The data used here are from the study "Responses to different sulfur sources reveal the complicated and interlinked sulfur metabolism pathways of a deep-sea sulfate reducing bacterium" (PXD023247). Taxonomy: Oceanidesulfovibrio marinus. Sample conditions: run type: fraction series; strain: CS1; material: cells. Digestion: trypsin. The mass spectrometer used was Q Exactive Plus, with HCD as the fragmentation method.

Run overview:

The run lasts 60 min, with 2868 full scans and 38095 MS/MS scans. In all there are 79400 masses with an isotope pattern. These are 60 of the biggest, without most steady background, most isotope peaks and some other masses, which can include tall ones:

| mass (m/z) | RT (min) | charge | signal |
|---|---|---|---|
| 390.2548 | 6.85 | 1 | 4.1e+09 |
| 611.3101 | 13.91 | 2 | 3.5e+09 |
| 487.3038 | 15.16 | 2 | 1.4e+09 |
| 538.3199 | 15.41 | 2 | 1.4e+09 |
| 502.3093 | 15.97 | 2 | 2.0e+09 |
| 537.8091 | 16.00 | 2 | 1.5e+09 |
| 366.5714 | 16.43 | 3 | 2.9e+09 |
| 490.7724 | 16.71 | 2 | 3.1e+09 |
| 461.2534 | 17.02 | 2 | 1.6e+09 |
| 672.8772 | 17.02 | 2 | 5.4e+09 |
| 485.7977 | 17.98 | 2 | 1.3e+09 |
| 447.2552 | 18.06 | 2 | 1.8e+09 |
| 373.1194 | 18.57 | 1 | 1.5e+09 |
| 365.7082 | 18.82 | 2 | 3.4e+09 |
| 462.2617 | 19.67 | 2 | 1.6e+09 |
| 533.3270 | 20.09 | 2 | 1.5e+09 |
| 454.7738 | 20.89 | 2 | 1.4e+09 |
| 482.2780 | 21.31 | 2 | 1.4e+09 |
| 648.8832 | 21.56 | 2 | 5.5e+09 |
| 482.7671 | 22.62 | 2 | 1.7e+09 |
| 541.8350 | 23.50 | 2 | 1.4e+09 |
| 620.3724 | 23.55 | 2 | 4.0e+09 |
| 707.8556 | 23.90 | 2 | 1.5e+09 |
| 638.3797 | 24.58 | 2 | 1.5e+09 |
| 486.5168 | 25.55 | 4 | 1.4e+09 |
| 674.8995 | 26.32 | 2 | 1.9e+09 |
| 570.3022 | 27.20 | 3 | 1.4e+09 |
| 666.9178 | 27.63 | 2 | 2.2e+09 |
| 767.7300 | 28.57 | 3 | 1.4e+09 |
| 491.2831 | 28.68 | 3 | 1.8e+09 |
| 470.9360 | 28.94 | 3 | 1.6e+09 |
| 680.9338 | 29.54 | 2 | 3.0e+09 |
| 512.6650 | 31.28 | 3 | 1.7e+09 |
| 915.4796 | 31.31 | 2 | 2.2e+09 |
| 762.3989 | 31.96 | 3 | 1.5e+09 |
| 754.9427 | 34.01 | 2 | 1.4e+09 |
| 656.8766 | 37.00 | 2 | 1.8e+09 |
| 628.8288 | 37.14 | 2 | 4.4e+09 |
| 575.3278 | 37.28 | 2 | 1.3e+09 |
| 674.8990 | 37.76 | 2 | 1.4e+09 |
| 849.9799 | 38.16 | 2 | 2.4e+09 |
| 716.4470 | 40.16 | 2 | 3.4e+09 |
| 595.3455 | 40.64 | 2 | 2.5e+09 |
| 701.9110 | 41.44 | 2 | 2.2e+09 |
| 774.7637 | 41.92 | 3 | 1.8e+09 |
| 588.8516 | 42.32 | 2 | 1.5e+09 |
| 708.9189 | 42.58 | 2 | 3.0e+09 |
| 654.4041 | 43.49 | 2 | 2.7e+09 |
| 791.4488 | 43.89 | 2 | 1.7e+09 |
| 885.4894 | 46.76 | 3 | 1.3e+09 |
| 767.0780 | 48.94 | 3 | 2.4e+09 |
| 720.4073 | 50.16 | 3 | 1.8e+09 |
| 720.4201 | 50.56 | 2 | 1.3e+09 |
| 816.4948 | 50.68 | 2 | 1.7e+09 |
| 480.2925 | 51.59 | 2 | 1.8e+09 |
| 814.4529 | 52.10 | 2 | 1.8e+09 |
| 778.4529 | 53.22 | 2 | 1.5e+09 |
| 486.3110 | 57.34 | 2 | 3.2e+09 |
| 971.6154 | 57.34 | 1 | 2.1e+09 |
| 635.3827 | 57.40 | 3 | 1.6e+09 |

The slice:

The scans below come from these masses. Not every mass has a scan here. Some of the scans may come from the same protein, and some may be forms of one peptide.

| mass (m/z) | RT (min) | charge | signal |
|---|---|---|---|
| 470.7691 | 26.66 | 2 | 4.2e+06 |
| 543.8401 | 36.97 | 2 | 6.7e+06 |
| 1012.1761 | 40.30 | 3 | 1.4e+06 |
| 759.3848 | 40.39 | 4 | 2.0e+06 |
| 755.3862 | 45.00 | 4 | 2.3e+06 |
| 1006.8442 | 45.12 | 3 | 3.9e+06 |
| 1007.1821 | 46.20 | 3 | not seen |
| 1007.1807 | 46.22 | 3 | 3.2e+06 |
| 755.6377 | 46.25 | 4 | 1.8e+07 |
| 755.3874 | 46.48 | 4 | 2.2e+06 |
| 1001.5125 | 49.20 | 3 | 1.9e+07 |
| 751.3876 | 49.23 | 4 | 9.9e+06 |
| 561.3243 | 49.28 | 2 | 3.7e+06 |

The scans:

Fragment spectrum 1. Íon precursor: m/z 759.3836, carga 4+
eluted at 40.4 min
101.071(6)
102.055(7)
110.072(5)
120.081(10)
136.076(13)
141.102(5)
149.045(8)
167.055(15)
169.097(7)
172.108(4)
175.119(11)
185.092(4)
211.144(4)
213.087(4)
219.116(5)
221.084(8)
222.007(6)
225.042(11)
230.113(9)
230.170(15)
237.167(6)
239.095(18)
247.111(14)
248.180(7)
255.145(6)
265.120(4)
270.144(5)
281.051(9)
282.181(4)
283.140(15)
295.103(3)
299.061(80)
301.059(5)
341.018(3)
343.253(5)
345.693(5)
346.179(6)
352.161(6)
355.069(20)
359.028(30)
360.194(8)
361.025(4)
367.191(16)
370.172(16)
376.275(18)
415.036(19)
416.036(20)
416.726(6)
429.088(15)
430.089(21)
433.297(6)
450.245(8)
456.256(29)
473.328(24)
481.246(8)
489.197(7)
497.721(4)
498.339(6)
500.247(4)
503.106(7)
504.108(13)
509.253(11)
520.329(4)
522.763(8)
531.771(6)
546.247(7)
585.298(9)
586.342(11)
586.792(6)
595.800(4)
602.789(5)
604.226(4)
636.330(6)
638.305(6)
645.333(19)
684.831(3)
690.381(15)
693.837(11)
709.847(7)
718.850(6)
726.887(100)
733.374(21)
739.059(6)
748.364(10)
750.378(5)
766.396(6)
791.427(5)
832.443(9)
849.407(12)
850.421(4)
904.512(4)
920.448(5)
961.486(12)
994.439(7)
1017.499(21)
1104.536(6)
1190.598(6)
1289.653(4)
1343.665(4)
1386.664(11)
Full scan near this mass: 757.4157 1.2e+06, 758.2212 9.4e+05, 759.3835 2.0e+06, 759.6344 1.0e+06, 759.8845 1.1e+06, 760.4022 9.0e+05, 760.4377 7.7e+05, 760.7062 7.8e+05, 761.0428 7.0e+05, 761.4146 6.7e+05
Identified fragments: 175.12 = y(1) | 456.26 = y(4) | 585.30 = y(5) | 748.36 = y(6) | 849.41 = y(7) | 920.45 = y(8) | 1017.50 = y(9) | 509.25 = y(9)(2+) | 1104.54 = y(10) | 1386.66 = y(13) | 693.84 = y(13)(2+) | 750.38 = y(14)(2+) | 343.25 = b(1) | 586.34 = b(4) | 733.37 = b(5) | 832.44 = b(6) | 961.49 = b(7) | 1190.60 = b(9) | 1289.65 = b(10) | 255.15 = y(2)-17 | 500.25 = y(9)-18(2+) | 684.83 = y(13)-18(2+) | 270.14 = internal PAT | 283.14 = internal PGQ | 346.18 = internal VM(+15.99)V | 360.19 = internal M(+15.99)VL | 370.17 = internal PGQS | 101.07 = imm. Q | 102.06 = imm. E | 136.08 = imm. Y | 230.17 = whole tag
Best match: (+229.16)-IAGDM(+15.99)VETQVM(+15.99)VLPGQSPATYEPSPR
Probability correct: 0.99
Protein: ABC transporter substrate-binding protein (E8L03_20295, A0ABX6NM38)

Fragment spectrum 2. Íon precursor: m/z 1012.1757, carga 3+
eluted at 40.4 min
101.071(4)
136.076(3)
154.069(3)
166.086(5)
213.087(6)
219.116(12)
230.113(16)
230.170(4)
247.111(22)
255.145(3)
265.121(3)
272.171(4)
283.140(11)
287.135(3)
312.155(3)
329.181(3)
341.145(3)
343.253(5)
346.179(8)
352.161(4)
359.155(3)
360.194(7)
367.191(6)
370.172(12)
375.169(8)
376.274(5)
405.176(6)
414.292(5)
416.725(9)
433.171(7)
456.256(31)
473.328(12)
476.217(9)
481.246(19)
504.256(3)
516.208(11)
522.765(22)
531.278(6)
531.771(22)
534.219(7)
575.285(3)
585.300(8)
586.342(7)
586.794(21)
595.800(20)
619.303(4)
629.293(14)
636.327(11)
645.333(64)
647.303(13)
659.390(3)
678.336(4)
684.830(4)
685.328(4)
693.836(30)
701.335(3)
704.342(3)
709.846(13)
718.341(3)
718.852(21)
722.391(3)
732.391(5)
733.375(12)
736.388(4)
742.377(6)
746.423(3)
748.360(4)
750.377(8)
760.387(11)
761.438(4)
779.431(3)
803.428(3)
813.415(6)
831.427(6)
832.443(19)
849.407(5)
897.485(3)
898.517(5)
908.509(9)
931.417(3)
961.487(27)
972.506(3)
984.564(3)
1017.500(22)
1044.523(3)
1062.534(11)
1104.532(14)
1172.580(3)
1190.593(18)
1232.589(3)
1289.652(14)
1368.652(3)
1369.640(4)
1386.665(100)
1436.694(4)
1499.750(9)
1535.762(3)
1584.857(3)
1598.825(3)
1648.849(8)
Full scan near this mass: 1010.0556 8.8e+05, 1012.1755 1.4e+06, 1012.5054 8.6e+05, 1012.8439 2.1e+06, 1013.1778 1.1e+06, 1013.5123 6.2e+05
The same neutral mass as scan 1, at another charge and at about the same time. Shared peaks include that scan's y(5), y(6), y(7), y(9), y(10), y(13), y(13)(2+) and y(14)(2+).
Identified fragments: 272.17 = y(2) | 456.26 = y(4) | 585.30 = y(5) | 748.36 = y(6) | 849.41 = y(7) | 1017.50 = y(9) | 1104.53 = y(10) | 1232.59 = y(11) | 1386.67 = y(13) | 693.84 = y(13)(2+) | 1499.75 = y(14) | 750.38 = y(14)(2+) | 1598.83 = y(15) | 343.25 = b(1) | 414.29 = b(2) | 586.34 = b(4) | 733.38 = b(5) | 832.44 = b(6) | 961.49 = b(7) | 1062.53 = b(8) | 1190.59 = b(9) | 1289.65 = b(10) | 1436.69 = b(11) | 1535.76 = b(12) | 1648.85 = b(13) | 255.15 = y(2)-17 | 1368.65 = y(13)-18 | 1369.64 = y(13)-17 | 684.83 = y(13)-18(2+) | 685.33 = y(13)-17(2+) | 897.49 = b(7)-64 | 1044.52 = b(8)-18 | 1172.58 = b(9)-18 | 1584.86 = b(13)-64 | 219.12 = internal M(+15.99)V-28 | 230.11 = internal TQ | 247.11 = internal M(+15.99)V | 283.14 = internal PGQ | 329.18 = internal TQV | 341.15 = internal ETQ-18 | 346.18 = internal VM(+15.99)V | 359.16 = internal ETQ | 360.19 = internal M(+15.99)VL | 370.17 = internal PGQS | 375.17 = internal QVM(+15.99) | 476.22 = internal TQVM(+15.99) | 101.07 = imm. Q | 136.08 = imm. Y | 230.17 = whole tag
Best match: (+229.16)-IAGDM(+15.99)VETQVM(+15.99)VLPGQSPATYEPSPR
Probability correct: 0.99
Protein: ABC transporter substrate-binding protein (E8L03_20295, A0ABX6NM38)

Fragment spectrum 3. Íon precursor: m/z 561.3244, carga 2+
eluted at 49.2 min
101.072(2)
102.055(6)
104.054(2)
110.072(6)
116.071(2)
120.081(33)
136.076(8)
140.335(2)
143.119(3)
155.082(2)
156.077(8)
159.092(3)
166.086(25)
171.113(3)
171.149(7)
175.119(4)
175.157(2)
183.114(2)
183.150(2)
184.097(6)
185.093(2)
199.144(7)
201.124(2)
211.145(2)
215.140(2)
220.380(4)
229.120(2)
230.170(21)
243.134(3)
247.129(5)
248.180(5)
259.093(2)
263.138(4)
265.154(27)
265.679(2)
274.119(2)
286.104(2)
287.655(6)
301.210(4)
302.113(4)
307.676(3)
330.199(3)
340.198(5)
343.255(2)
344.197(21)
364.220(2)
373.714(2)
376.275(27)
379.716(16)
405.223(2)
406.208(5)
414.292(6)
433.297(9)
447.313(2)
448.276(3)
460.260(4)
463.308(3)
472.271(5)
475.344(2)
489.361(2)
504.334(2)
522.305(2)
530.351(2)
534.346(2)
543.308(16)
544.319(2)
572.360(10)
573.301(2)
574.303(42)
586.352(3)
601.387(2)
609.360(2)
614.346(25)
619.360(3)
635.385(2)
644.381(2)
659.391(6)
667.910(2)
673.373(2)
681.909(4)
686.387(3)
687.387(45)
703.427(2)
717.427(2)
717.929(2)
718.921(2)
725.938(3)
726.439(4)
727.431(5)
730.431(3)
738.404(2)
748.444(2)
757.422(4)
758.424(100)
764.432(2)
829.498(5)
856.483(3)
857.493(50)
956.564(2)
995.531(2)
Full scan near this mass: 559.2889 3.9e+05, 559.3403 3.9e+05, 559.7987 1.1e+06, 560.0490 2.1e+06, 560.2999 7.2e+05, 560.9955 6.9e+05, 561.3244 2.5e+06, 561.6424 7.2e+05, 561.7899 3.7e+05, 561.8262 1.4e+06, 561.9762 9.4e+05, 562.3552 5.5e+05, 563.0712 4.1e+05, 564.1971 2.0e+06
Identified fragments: 166.09 = y(1) | 265.15 = y(2) | 364.22 = y(3) | 460.26 = b(2) | 574.30 = b(3) | 687.39 = b(4) | 758.42 = b(5) | 857.49 = b(6) | 956.56 = b(7) | 659.39 = a(4) | 730.43 = a(5) | 829.50 = a(6) | 143.12 = internal AV-28 | 171.11 = internal AV | 171.15 = internal VV-28 | 199.14 = internal VV | 102.06 = imm. E | 120.08 = imm. F | 230.17 = whole tag
Best match: (+229.16)-TENIAVVF
Probability correct: 0.98
Protein: ABC transporter substrate-binding protein (E8L03_20295, A0ABX6NM38)

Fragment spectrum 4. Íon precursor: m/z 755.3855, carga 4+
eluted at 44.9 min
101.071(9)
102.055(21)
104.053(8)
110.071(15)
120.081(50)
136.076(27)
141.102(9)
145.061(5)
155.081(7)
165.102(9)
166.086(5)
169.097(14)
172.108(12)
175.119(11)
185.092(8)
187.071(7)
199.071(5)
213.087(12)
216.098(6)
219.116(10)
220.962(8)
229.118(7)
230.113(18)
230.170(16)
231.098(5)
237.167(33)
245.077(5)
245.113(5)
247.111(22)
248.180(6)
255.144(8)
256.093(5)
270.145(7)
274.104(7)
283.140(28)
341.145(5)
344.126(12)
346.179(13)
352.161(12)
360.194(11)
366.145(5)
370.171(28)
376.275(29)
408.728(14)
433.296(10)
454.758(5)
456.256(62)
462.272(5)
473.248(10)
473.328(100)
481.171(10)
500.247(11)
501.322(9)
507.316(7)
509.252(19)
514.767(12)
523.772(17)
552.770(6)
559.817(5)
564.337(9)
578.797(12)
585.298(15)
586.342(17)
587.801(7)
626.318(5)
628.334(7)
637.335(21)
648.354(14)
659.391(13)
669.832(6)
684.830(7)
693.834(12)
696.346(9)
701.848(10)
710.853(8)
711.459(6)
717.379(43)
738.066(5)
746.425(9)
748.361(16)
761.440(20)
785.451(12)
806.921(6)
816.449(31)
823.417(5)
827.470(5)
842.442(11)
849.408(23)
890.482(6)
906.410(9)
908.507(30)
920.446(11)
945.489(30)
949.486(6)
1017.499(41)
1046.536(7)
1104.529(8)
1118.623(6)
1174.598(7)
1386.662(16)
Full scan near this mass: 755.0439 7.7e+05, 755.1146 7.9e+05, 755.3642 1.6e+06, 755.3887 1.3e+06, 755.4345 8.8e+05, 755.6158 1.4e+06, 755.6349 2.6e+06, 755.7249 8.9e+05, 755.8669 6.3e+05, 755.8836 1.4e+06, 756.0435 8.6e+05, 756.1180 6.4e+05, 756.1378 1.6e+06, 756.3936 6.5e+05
Against scan 2, the neutral mass is about 15.99 Da lighter. Shared peaks include that scan's y(4), y(5), y(6), y(7), y(9), y(10), y(13) and y(13)(2+). Moved by the same mass: scan 2's b(5) to 717.38, b(6) to 816.45, b(7) to 945.49, b(8) to 1046.54, b(9) to 1174.60.
Identified fragments: 175.12 = y(1) | 456.26 = y(4) | 585.30 = y(5) | 748.36 = y(6) | 849.41 = y(7) | 920.45 = y(8) | 1017.50 = y(9) | 509.25 = y(9)(2+) | 1104.53 = y(10) | 552.77 = y(10)(2+) | 1386.66 = y(13) | 693.83 = y(13)(2+) | 586.34 = b(4) | 717.38 = b(5) | 816.45 = b(6) | 945.49 = b(7) | 1046.54 = b(8) | 1174.60 = b(9) | 255.14 = y(2)-17 | 500.25 = y(9)-18(2+) | 684.83 = y(13)-18(2+) | 270.15 = internal PAT | 283.14 = internal PGQ | 346.18 = internal VM(+15.99)V | 360.19 = internal M(+15.99)VL | 370.17 = internal PGQS | 101.07 = imm. Q | 102.06 = imm. E | 104.05 = imm. M | 136.08 = imm. Y | 230.17 = whole tag
Best match: (+229.16)-IAGDMVETQVM(+15.99)VLPGQSPATYEPSPR
Probability correct: 0.99
Protein: ABC transporter substrate-binding protein (E8L03_20295, A0ABX6NM38)

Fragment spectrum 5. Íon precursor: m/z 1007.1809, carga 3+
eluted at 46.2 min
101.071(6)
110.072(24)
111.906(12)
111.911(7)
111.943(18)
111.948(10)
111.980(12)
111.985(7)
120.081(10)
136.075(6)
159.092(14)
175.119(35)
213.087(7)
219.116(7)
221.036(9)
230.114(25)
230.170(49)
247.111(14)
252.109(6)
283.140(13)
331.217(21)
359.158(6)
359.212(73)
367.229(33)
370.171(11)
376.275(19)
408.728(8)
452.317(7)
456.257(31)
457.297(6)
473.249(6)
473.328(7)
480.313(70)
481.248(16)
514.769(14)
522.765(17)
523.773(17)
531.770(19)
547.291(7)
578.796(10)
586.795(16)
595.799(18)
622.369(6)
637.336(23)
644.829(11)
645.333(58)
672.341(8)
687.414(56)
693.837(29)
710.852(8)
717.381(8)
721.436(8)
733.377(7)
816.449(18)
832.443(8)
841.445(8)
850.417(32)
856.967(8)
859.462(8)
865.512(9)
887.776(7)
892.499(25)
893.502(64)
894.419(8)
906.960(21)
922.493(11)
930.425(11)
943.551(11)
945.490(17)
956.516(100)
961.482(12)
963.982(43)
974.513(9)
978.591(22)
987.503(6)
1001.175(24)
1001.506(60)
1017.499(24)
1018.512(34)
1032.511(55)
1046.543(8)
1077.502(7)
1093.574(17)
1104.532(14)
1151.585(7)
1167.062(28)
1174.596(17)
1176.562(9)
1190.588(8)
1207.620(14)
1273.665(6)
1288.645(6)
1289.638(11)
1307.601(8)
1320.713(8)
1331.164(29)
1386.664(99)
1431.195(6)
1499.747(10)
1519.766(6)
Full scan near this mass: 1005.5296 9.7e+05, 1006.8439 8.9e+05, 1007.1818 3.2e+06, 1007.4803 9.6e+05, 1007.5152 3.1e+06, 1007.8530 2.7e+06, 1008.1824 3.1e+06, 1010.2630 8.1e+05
Identified fragments: 175.12 = y(1) | 456.26 = y(4) | 1017.50 = y(9) | 1104.53 = y(10) | 1386.66 = y(13) | 693.84 = y(13)(2+) | 1499.75 = y(14) | 717.38 = b(5) | 816.45 = b(6) | 945.49 = b(7) | 1046.54 = b(8) | 1174.60 = b(9) | 1273.67 = b(10) | 1519.77 = b(12) | 1001.18 = prec-17(3+) | 101.07 = imm. Q | 136.08 = imm. Y | 230.17 = whole tag | 1001.51 = prec-17(3+) M+1
Best match: (+229.16)-IAGDMVETQVM(+15.99)VLPGQSPATYEPSPR at M+1
Probability correct: 0.90
Protein: ABC transporter substrate-binding protein (E8L03_20295, A0ABX6NM38)

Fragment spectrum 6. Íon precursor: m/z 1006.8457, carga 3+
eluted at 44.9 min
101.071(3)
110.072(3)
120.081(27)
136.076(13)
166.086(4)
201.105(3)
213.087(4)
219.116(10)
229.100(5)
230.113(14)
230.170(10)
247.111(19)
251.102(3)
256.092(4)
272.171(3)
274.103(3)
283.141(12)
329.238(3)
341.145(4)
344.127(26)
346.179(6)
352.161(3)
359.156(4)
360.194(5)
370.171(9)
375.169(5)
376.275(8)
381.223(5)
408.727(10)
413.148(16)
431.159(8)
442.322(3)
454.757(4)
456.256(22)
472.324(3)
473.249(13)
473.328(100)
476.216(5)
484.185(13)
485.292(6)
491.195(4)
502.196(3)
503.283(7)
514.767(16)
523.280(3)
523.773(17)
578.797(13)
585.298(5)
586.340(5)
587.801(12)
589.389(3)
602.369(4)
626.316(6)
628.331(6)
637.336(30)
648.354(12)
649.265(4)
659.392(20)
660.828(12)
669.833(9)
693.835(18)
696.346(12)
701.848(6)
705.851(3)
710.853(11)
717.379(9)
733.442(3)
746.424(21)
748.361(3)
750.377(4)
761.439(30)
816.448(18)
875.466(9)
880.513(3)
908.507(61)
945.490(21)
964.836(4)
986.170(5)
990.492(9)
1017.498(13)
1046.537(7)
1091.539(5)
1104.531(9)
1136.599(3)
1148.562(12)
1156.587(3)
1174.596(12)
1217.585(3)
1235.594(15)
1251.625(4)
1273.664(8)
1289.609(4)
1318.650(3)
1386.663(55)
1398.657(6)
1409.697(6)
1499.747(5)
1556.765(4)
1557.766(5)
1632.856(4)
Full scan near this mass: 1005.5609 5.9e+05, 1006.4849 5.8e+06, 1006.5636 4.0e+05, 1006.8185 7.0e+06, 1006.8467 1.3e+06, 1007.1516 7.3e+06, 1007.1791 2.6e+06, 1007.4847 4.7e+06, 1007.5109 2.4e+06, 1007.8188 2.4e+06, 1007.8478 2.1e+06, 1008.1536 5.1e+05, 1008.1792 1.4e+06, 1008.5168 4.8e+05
Same neutral mass as scan 4, at another charge and at about the same time. Recurring here: that scan's b(9), y(4), y(5), y(6), y(9), y(10), y(13) and y(13)(2+).
Identified fragments: 272.17 = y(2) | 456.26 = y(4) | 585.30 = y(5) | 748.36 = y(6) | 1017.50 = y(9) | 1104.53 = y(10) | 1289.61 = y(12) | 1386.66 = y(13) | 693.84 = y(13)(2+) | 1499.75 = y(14) | 750.38 = y(14)(2+) | 586.34 = b(4) | 717.38 = b(5) | 816.45 = b(6) | 945.49 = b(7) | 1046.54 = b(8) | 1174.60 = b(9) | 1273.66 = b(10) | 1632.86 = b(13) | 1156.59 = b(9)-18 | 283.14 = internal PGQ | 341.15 = internal ETQ-18 | 346.18 = internal VM(+15.99)V | 359.16 = internal ETQ | 360.19 = internal M(+15.99)VL | 370.17 = internal PGQS | 375.17 = internal QVM(+15.99) | 476.22 = internal TQVM(+15.99) | 101.07 = imm. Q | 136.08 = imm. Y | 230.17 = whole tag
Best match: (+229.16)-IAGDMVETQVM(+15.99)VLPGQSPATYEPSPR
Probability correct: 0.99
Protein: ABC transporter substrate-binding protein (E8L03_20295, A0ABX6NM38)

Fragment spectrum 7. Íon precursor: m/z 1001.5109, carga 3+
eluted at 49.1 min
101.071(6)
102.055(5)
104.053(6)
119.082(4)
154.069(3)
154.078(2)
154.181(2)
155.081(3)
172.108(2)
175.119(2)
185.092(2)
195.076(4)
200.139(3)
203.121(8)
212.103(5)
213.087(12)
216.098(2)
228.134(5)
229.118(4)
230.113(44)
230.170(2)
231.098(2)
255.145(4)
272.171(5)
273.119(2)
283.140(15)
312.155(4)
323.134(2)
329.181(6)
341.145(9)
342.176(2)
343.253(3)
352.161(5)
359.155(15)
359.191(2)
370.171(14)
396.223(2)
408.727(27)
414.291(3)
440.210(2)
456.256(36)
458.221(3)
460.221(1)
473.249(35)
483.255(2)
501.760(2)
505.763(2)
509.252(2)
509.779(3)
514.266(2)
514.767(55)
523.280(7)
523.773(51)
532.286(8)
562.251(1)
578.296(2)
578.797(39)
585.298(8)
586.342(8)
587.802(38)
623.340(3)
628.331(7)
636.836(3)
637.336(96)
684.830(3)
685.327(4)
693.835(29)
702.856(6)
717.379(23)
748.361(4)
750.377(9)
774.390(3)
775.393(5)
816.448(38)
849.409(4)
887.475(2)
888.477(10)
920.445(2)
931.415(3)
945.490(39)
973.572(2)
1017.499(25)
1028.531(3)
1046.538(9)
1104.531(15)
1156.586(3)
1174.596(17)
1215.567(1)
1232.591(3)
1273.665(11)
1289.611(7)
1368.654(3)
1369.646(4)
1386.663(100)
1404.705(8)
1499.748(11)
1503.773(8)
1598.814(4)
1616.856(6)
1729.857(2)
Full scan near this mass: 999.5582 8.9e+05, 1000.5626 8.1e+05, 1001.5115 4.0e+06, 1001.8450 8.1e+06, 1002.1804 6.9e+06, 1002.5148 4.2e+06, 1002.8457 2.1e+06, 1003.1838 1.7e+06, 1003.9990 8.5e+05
Compared with scan 4, this peptide measures about 16.00 Da lighter. Recurring here: that scan's y(6), y(7), y(8), y(9), y(9)(2+), y(10), y(13) and y(13)(2+).
Identified fragments: 175.12 = y(1) | 272.17 = y(2) | 456.26 = y(4) | 585.30 = y(5) | 748.36 = y(6) | 849.41 = y(7) | 920.45 = y(8) | 1017.50 = y(9) | 509.25 = y(9)(2+) | 1104.53 = y(10) | 1232.59 = y(11) | 1289.61 = y(12) | 1386.66 = y(13) | 693.84 = y(13)(2+) | 1499.75 = y(14) | 750.38 = y(14)(2+) | 1598.81 = y(15) | 1729.86 = y(16) | 343.25 = b(1) | 414.29 = b(2) | 586.34 = b(4) | 717.38 = b(5) | 816.45 = b(6) | 945.49 = b(7) | 1046.54 = b(8) | 1174.60 = b(9) | 1273.67 = b(10) | 1404.71 = b(11) | 1503.77 = b(12) | 1616.86 = b(13) | 255.15 = y(2)-17 | 342.18 = y(3)-17 | 1215.57 = y(11)-17 | 1368.65 = y(13)-18 | 1369.65 = y(13)-17 | 684.83 = y(13)-18(2+) | 685.33 = y(13)-17(2+) | 1028.53 = b(8)-18 | 1156.59 = b(9)-18 | 155.08 = internal PG | 185.09 = internal SP | 200.14 = internal QV-28 | 212.10 = internal TQ-18 | 213.09 = internal ET-18 | 216.10 = internal QS | 228.13 = internal QV | 229.12 = internal VE | 230.11 = internal TQ | 231.10 = internal ET | 273.12 = internal GQS | 283.14 = internal PGQ | 329.18 = internal TQV | 341.15 = internal ETQ-18 | 359.16 = internal ETQ | 370.17 = internal PGQS | 396.22 = internal LPGQ | 458.22 = internal VETQ | 460.22 = internal TQVM | 562.25 = internal PATYE | 101.07 = imm. Q | 102.06 = imm. E | 104.05 = imm. M | 230.17 = whole tag
Best match: (+229.16)-IAGDMVETQVMVLPGQSPATYEPSPR
Probability correct: 0.99
Protein: ABC transporter substrate-binding protein (E8L03_20295, A0ABX6NM38)

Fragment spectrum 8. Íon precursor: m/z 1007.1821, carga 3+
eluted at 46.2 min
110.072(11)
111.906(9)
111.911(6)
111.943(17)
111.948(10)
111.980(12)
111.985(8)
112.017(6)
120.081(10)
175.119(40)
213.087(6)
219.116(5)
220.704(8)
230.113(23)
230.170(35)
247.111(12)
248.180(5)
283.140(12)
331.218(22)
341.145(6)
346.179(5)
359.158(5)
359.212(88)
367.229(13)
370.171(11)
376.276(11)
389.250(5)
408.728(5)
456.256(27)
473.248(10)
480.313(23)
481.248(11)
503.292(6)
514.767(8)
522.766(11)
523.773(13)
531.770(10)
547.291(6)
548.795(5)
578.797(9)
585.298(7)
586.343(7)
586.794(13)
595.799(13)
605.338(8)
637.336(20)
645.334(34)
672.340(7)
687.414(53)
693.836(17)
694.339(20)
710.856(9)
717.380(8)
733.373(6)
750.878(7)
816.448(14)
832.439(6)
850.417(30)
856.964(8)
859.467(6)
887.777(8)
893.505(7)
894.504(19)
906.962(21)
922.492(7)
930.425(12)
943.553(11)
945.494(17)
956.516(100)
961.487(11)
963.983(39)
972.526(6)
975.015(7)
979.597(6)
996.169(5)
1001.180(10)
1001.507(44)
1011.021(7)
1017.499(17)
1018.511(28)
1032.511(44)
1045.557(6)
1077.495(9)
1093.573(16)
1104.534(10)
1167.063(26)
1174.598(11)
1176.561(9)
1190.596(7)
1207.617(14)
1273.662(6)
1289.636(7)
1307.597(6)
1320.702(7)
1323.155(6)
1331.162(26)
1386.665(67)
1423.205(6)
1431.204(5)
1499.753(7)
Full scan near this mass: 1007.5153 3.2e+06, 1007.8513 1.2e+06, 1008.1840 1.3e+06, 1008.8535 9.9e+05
Identified fragments: 175.12 = y(1) | 456.26 = y(4) | 585.30 = y(5) | 1017.50 = y(9) | 1104.53 = y(10) | 1386.67 = y(13) | 693.84 = y(13)(2+) | 1499.75 = y(14) | 586.34 = b(4) | 717.38 = b(5) | 816.45 = b(6) | 945.49 = b(7) | 1174.60 = b(9) | 1273.66 = b(10) | 230.17 = whole tag | 694.34 = y(13)(2+) M+1 | 1018.51 = y(9) M+1
Best match: (+229.16)-IAGDMVETQVM(+15.99)VLPGQSPATYEPSPR at M+1
Probability correct: 0.98
Protein: ABC transporter substrate-binding protein (E8L03_20295, A0ABX6NM38)

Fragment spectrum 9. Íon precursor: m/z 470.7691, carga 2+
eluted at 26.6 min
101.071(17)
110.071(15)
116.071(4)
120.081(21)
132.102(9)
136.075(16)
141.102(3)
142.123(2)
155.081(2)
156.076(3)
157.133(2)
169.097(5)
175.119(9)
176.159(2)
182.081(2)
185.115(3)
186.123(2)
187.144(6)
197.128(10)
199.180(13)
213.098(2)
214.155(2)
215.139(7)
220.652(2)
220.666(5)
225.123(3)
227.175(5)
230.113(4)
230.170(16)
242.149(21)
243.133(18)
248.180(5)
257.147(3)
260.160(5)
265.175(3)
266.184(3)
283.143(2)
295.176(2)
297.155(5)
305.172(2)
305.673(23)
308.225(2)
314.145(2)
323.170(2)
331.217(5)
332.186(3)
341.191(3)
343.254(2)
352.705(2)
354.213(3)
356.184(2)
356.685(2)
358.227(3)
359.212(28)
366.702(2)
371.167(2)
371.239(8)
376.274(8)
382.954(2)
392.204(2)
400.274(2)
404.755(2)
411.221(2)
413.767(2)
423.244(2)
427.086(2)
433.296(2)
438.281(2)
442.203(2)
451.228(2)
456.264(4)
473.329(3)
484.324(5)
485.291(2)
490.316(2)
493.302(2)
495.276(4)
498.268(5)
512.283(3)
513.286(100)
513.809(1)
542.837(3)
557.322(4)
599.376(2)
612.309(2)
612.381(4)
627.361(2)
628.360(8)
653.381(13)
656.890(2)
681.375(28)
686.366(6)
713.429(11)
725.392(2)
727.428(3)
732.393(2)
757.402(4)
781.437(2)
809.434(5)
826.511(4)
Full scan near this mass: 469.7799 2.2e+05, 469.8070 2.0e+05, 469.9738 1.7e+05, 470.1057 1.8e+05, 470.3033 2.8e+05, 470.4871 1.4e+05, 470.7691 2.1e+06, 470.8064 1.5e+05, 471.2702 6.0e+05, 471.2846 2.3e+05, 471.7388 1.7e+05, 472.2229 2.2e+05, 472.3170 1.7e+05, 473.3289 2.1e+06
Identified fragments: 132.10 = y(1) | 260.16 = y(2) | 359.21 = b(1) | 456.26 = b(2) | 513.29 = b(3) | 681.38 = b(5) | 809.43 = b(6) | 242.15 = y(2)-18 | 243.13 = y(2)-17 | 411.22 = y(4)-17 | 495.28 = b(3)-18 | 331.22 = a(1) | 485.29 = a(3) | 653.38 = a(5) | 781.44 = a(6) | 297.16 = internal PAQ | 323.17 = internal PGPA | 451.23 = internal PGPAQ | 101.07 = imm. Q | 230.17 = whole tag
Best match: (+229.16)-EPGPAQL
Probability correct: 0.90
Protein: ABC transporter substrate-binding protein (E8L03_20295, A0ABX6NM38)

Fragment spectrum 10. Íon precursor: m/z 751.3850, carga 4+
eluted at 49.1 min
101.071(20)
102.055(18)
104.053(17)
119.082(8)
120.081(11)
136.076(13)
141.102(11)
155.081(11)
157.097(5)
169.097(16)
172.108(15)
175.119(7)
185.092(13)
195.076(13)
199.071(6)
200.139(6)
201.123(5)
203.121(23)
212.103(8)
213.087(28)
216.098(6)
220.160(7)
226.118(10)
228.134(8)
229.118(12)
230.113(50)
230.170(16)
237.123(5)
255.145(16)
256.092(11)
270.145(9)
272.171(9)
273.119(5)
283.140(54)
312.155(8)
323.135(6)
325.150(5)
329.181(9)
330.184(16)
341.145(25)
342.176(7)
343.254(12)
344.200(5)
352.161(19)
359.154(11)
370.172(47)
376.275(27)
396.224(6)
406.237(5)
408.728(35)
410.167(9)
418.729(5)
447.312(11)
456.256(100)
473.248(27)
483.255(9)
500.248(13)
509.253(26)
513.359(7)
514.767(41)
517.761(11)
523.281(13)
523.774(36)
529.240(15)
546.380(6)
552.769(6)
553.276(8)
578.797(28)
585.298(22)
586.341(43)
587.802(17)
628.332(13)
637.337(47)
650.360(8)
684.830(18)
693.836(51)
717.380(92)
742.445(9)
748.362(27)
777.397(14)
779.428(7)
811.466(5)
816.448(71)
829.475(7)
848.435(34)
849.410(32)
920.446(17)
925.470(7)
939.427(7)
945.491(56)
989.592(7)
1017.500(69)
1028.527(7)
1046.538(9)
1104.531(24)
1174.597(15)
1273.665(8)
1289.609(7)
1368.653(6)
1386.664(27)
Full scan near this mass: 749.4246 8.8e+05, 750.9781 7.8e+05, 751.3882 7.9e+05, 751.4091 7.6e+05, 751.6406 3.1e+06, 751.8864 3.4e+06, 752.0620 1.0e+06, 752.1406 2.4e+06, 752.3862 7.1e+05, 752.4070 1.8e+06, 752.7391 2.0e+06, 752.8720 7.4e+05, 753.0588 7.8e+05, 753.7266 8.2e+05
Same neutral mass as scan 7, in a different charge state and at about the same time. Recurring here: that scan's y(7), y(8), y(9), y(9)(2+), y(10), y(12), y(13) and y(13)(2+).
Identified fragments: 175.12 = y(1) | 272.17 = y(2) | 456.26 = y(4) | 585.30 = y(5) | 748.36 = y(6) | 849.41 = y(7) | 920.45 = y(8) | 1017.50 = y(9) | 509.25 = y(9)(2+) | 1104.53 = y(10) | 552.77 = y(10)(2+) | 1289.61 = y(12) | 1386.66 = y(13) | 693.84 = y(13)(2+) | 343.25 = b(1) | 586.34 = b(4) | 717.38 = b(5) | 816.45 = b(6) | 945.49 = b(7) | 1046.54 = b(8) | 1174.60 = b(9) | 1273.67 = b(10) | 255.15 = y(2)-17 | 342.18 = y(3)-17 | 500.25 = y(9)-18(2+) | 1368.65 = y(13)-18 | 684.83 = y(13)-18(2+) | 1028.53 = b(8)-18 | 141.10 = internal PA-28 | 155.08 = internal PG | 157.10 = internal SP-28 | 169.10 = internal PA | 185.09 = internal SP | 200.14 = internal QV-28 | 201.12 = internal VE-28 | 212.10 = internal TQ-18 | 216.10 = internal QS | 228.13 = internal QV | 229.12 = internal VE | 230.11 = internal TQ | 270.15 = internal PAT | 273.12 = internal GQS | 283.14 = internal PGQ | 329.18 = internal TQV | 330.18 = internal VMV | 341.15 = internal ETQ-18 | 344.20 = internal MVL | 359.15 = internal ETQ | 370.17 = internal PGQS | 396.22 = internal LPGQ | 101.07 = imm. Q | 102.06 = imm. E | 104.05 = imm. M | 136.08 = imm. Y | 230.17 = whole tag
Best match: (+229.16)-IAGDMVETQVMVLPGQSPATYEPSPR
Probability correct: 0.99
Protein: ABC transporter substrate-binding protein (E8L03_20295, A0ABX6NM38)

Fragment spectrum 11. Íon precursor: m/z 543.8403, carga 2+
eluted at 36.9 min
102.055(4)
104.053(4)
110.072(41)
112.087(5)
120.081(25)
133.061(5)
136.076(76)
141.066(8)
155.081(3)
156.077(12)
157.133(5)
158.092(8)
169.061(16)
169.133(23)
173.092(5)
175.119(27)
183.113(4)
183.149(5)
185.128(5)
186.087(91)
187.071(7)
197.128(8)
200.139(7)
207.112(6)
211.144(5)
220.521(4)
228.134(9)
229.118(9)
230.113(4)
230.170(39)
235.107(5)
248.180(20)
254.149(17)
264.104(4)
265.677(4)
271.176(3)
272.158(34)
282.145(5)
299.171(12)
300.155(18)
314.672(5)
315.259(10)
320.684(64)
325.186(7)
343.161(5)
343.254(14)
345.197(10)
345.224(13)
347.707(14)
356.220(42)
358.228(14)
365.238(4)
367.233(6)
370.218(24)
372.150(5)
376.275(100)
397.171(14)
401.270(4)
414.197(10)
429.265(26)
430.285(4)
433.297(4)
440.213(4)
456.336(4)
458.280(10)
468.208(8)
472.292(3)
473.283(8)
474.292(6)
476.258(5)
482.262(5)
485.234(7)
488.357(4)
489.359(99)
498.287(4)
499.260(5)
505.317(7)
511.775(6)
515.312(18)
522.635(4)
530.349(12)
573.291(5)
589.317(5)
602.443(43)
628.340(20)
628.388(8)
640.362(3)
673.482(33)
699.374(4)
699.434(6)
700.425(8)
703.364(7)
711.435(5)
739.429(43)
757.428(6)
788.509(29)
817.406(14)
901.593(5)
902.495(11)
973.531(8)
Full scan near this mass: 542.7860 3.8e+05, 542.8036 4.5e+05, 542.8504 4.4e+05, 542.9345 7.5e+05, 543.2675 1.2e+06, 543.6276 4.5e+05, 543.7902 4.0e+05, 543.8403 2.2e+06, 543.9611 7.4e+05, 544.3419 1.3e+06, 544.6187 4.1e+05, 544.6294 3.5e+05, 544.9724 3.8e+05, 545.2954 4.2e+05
Identified fragments: 376.28 = y(1) | 489.36 = y(2) | 602.44 = y(3) | 673.48 = y(4) | 788.51 = y(5) | 901.59 = y(6) | 186.09 = b(2) | 299.17 = b(3) | 414.20 = b(4) | 485.23 = b(5) | 169.06 = b(2)-17 | 282.15 = b(3)-17 | 397.17 = b(4)-17 | 468.21 = b(5)-17 | 158.09 = a(2) | 271.18 = a(3) | 300.16 = internal LDA | 343.16 = internal NLD | 230.17 = whole tag
Best match: ANLDALLK(+229.16)
Probability correct: 0.99
Protein: ABC transporter substrate-binding protein (E8L03_20295, A0ABX6NM38)

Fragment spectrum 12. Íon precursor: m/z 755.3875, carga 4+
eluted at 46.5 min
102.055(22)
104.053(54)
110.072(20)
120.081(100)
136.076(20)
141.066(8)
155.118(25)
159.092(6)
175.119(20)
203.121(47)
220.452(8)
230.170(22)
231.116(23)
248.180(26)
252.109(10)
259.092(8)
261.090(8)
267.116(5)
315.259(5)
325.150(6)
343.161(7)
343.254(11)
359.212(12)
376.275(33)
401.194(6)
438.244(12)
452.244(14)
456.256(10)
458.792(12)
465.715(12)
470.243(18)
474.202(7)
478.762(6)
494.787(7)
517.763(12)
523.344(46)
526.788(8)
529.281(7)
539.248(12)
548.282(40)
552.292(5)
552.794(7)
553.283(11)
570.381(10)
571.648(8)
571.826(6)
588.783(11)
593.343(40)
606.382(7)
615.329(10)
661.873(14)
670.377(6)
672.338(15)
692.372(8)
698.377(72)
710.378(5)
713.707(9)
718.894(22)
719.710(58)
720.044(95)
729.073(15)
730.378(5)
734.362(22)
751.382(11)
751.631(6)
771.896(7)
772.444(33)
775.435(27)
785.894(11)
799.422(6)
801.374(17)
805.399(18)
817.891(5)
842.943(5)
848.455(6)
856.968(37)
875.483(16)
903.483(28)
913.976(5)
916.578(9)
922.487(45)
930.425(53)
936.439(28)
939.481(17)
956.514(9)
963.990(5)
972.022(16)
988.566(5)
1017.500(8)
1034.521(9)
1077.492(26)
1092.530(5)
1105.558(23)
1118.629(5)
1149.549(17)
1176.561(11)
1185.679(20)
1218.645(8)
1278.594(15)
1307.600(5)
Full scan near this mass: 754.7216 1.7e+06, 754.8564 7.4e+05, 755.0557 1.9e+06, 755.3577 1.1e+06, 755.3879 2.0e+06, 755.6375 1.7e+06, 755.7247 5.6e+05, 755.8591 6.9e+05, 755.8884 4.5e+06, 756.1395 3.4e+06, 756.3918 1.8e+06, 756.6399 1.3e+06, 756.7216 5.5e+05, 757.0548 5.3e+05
Identified fragments: 175.12 = y(1) | 456.26 = y(4) | 1017.50 = y(9) | 343.25 = b(1) | 438.24 = y(4)-18 | 315.26 = a(1) | 102.06 = imm. E | 104.05 = imm. M | 136.08 = imm. Y | 230.17 = whole tag
Best match: (+229.16)-IAGDM(+15.99)VETQVMVLPGQSPATYEPSPR
Probability correct: 0.30
Close rivals: (+229.16)-IAGDMVETQVM(+15.99)VLPGQSPATYEPSPR (0.15); something else (0.55)
Protein: ABC transporter substrate-binding protein (E8L03_20295, A0ABX6NM38), if the peptide is right

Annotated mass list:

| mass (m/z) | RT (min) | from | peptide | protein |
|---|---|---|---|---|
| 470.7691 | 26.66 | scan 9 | (+229.16)-EPGPAQL | ABC transporter substrate-binding protein (A0ABX6NM38) |
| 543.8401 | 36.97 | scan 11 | ANLDALLK(+229.16) | ABC transporter substrate-binding protein (A0ABX6NM38) |
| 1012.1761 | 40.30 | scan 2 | (+229.16)-IAGDM(+15.99)VETQVM(+15.99)VLPGQSPATYEPSPR | ABC transporter substrate-binding protein (A0ABX6NM38) |
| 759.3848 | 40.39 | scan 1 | (+229.16)-IAGDM(+15.99)VETQVM(+15.99)VLPGQSPATYEPSPR | ABC transporter substrate-binding protein (A0ABX6NM38) |
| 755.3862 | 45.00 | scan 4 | (+229.16)-IAGDMVETQVM(+15.99)VLPGQSPATYEPSPR | ABC transporter substrate-binding protein (A0ABX6NM38) |
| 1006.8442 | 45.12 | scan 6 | (+229.16)-IAGDMVETQVM(+15.99)VLPGQSPATYEPSPR | ABC transporter substrate-binding protein (A0ABX6NM38) |
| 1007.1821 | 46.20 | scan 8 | (+229.16)-IAGDMVETQVM(+15.99)VLPGQSPATYEPSPR at M+1 | ABC transporter substrate-binding protein (A0ABX6NM38) |
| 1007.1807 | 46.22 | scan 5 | (+229.16)-IAGDMVETQVM(+15.99)VLPGQSPATYEPSPR at M+1 | ABC transporter substrate-binding protein (A0ABX6NM38) |
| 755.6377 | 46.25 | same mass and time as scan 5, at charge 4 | (+229.16)-IAGDMVETQVM(+15.99)VLPGQSPATYEPSPR at M+1 | ABC transporter substrate-binding protein (A0ABX6NM38) |
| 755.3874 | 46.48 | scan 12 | (+229.16)-IAGDM(+15.99)VETQVMVLPGQSPATYEPSPR (only a guess) | ABC transporter substrate-binding protein (A0ABX6NM38), if the peptide is right |
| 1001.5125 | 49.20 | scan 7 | (+229.16)-IAGDMVETQVMVLPGQSPATYEPSPR | ABC transporter substrate-binding protein (A0ABX6NM38) |
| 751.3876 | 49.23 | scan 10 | (+229.16)-IAGDMVETQVMVLPGQSPATYEPSPR | ABC transporter substrate-binding protein (A0ABX6NM38) |
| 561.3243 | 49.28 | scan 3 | (+229.16)-TENIAVVF | ABC transporter substrate-binding protein (A0ABX6NM38) |

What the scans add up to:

- Scans 1, 2, 3, 4, 5, 6, 7, 8, 9, 10 and 11: 4 peptides of ABC transporter substrate-binding protein (E8L03_20295, A0ABX6NM38). These scans cover residues 41-66, 198-205, 255-261 and 270-277 of its 325 residues. Scan 12 may belong here too.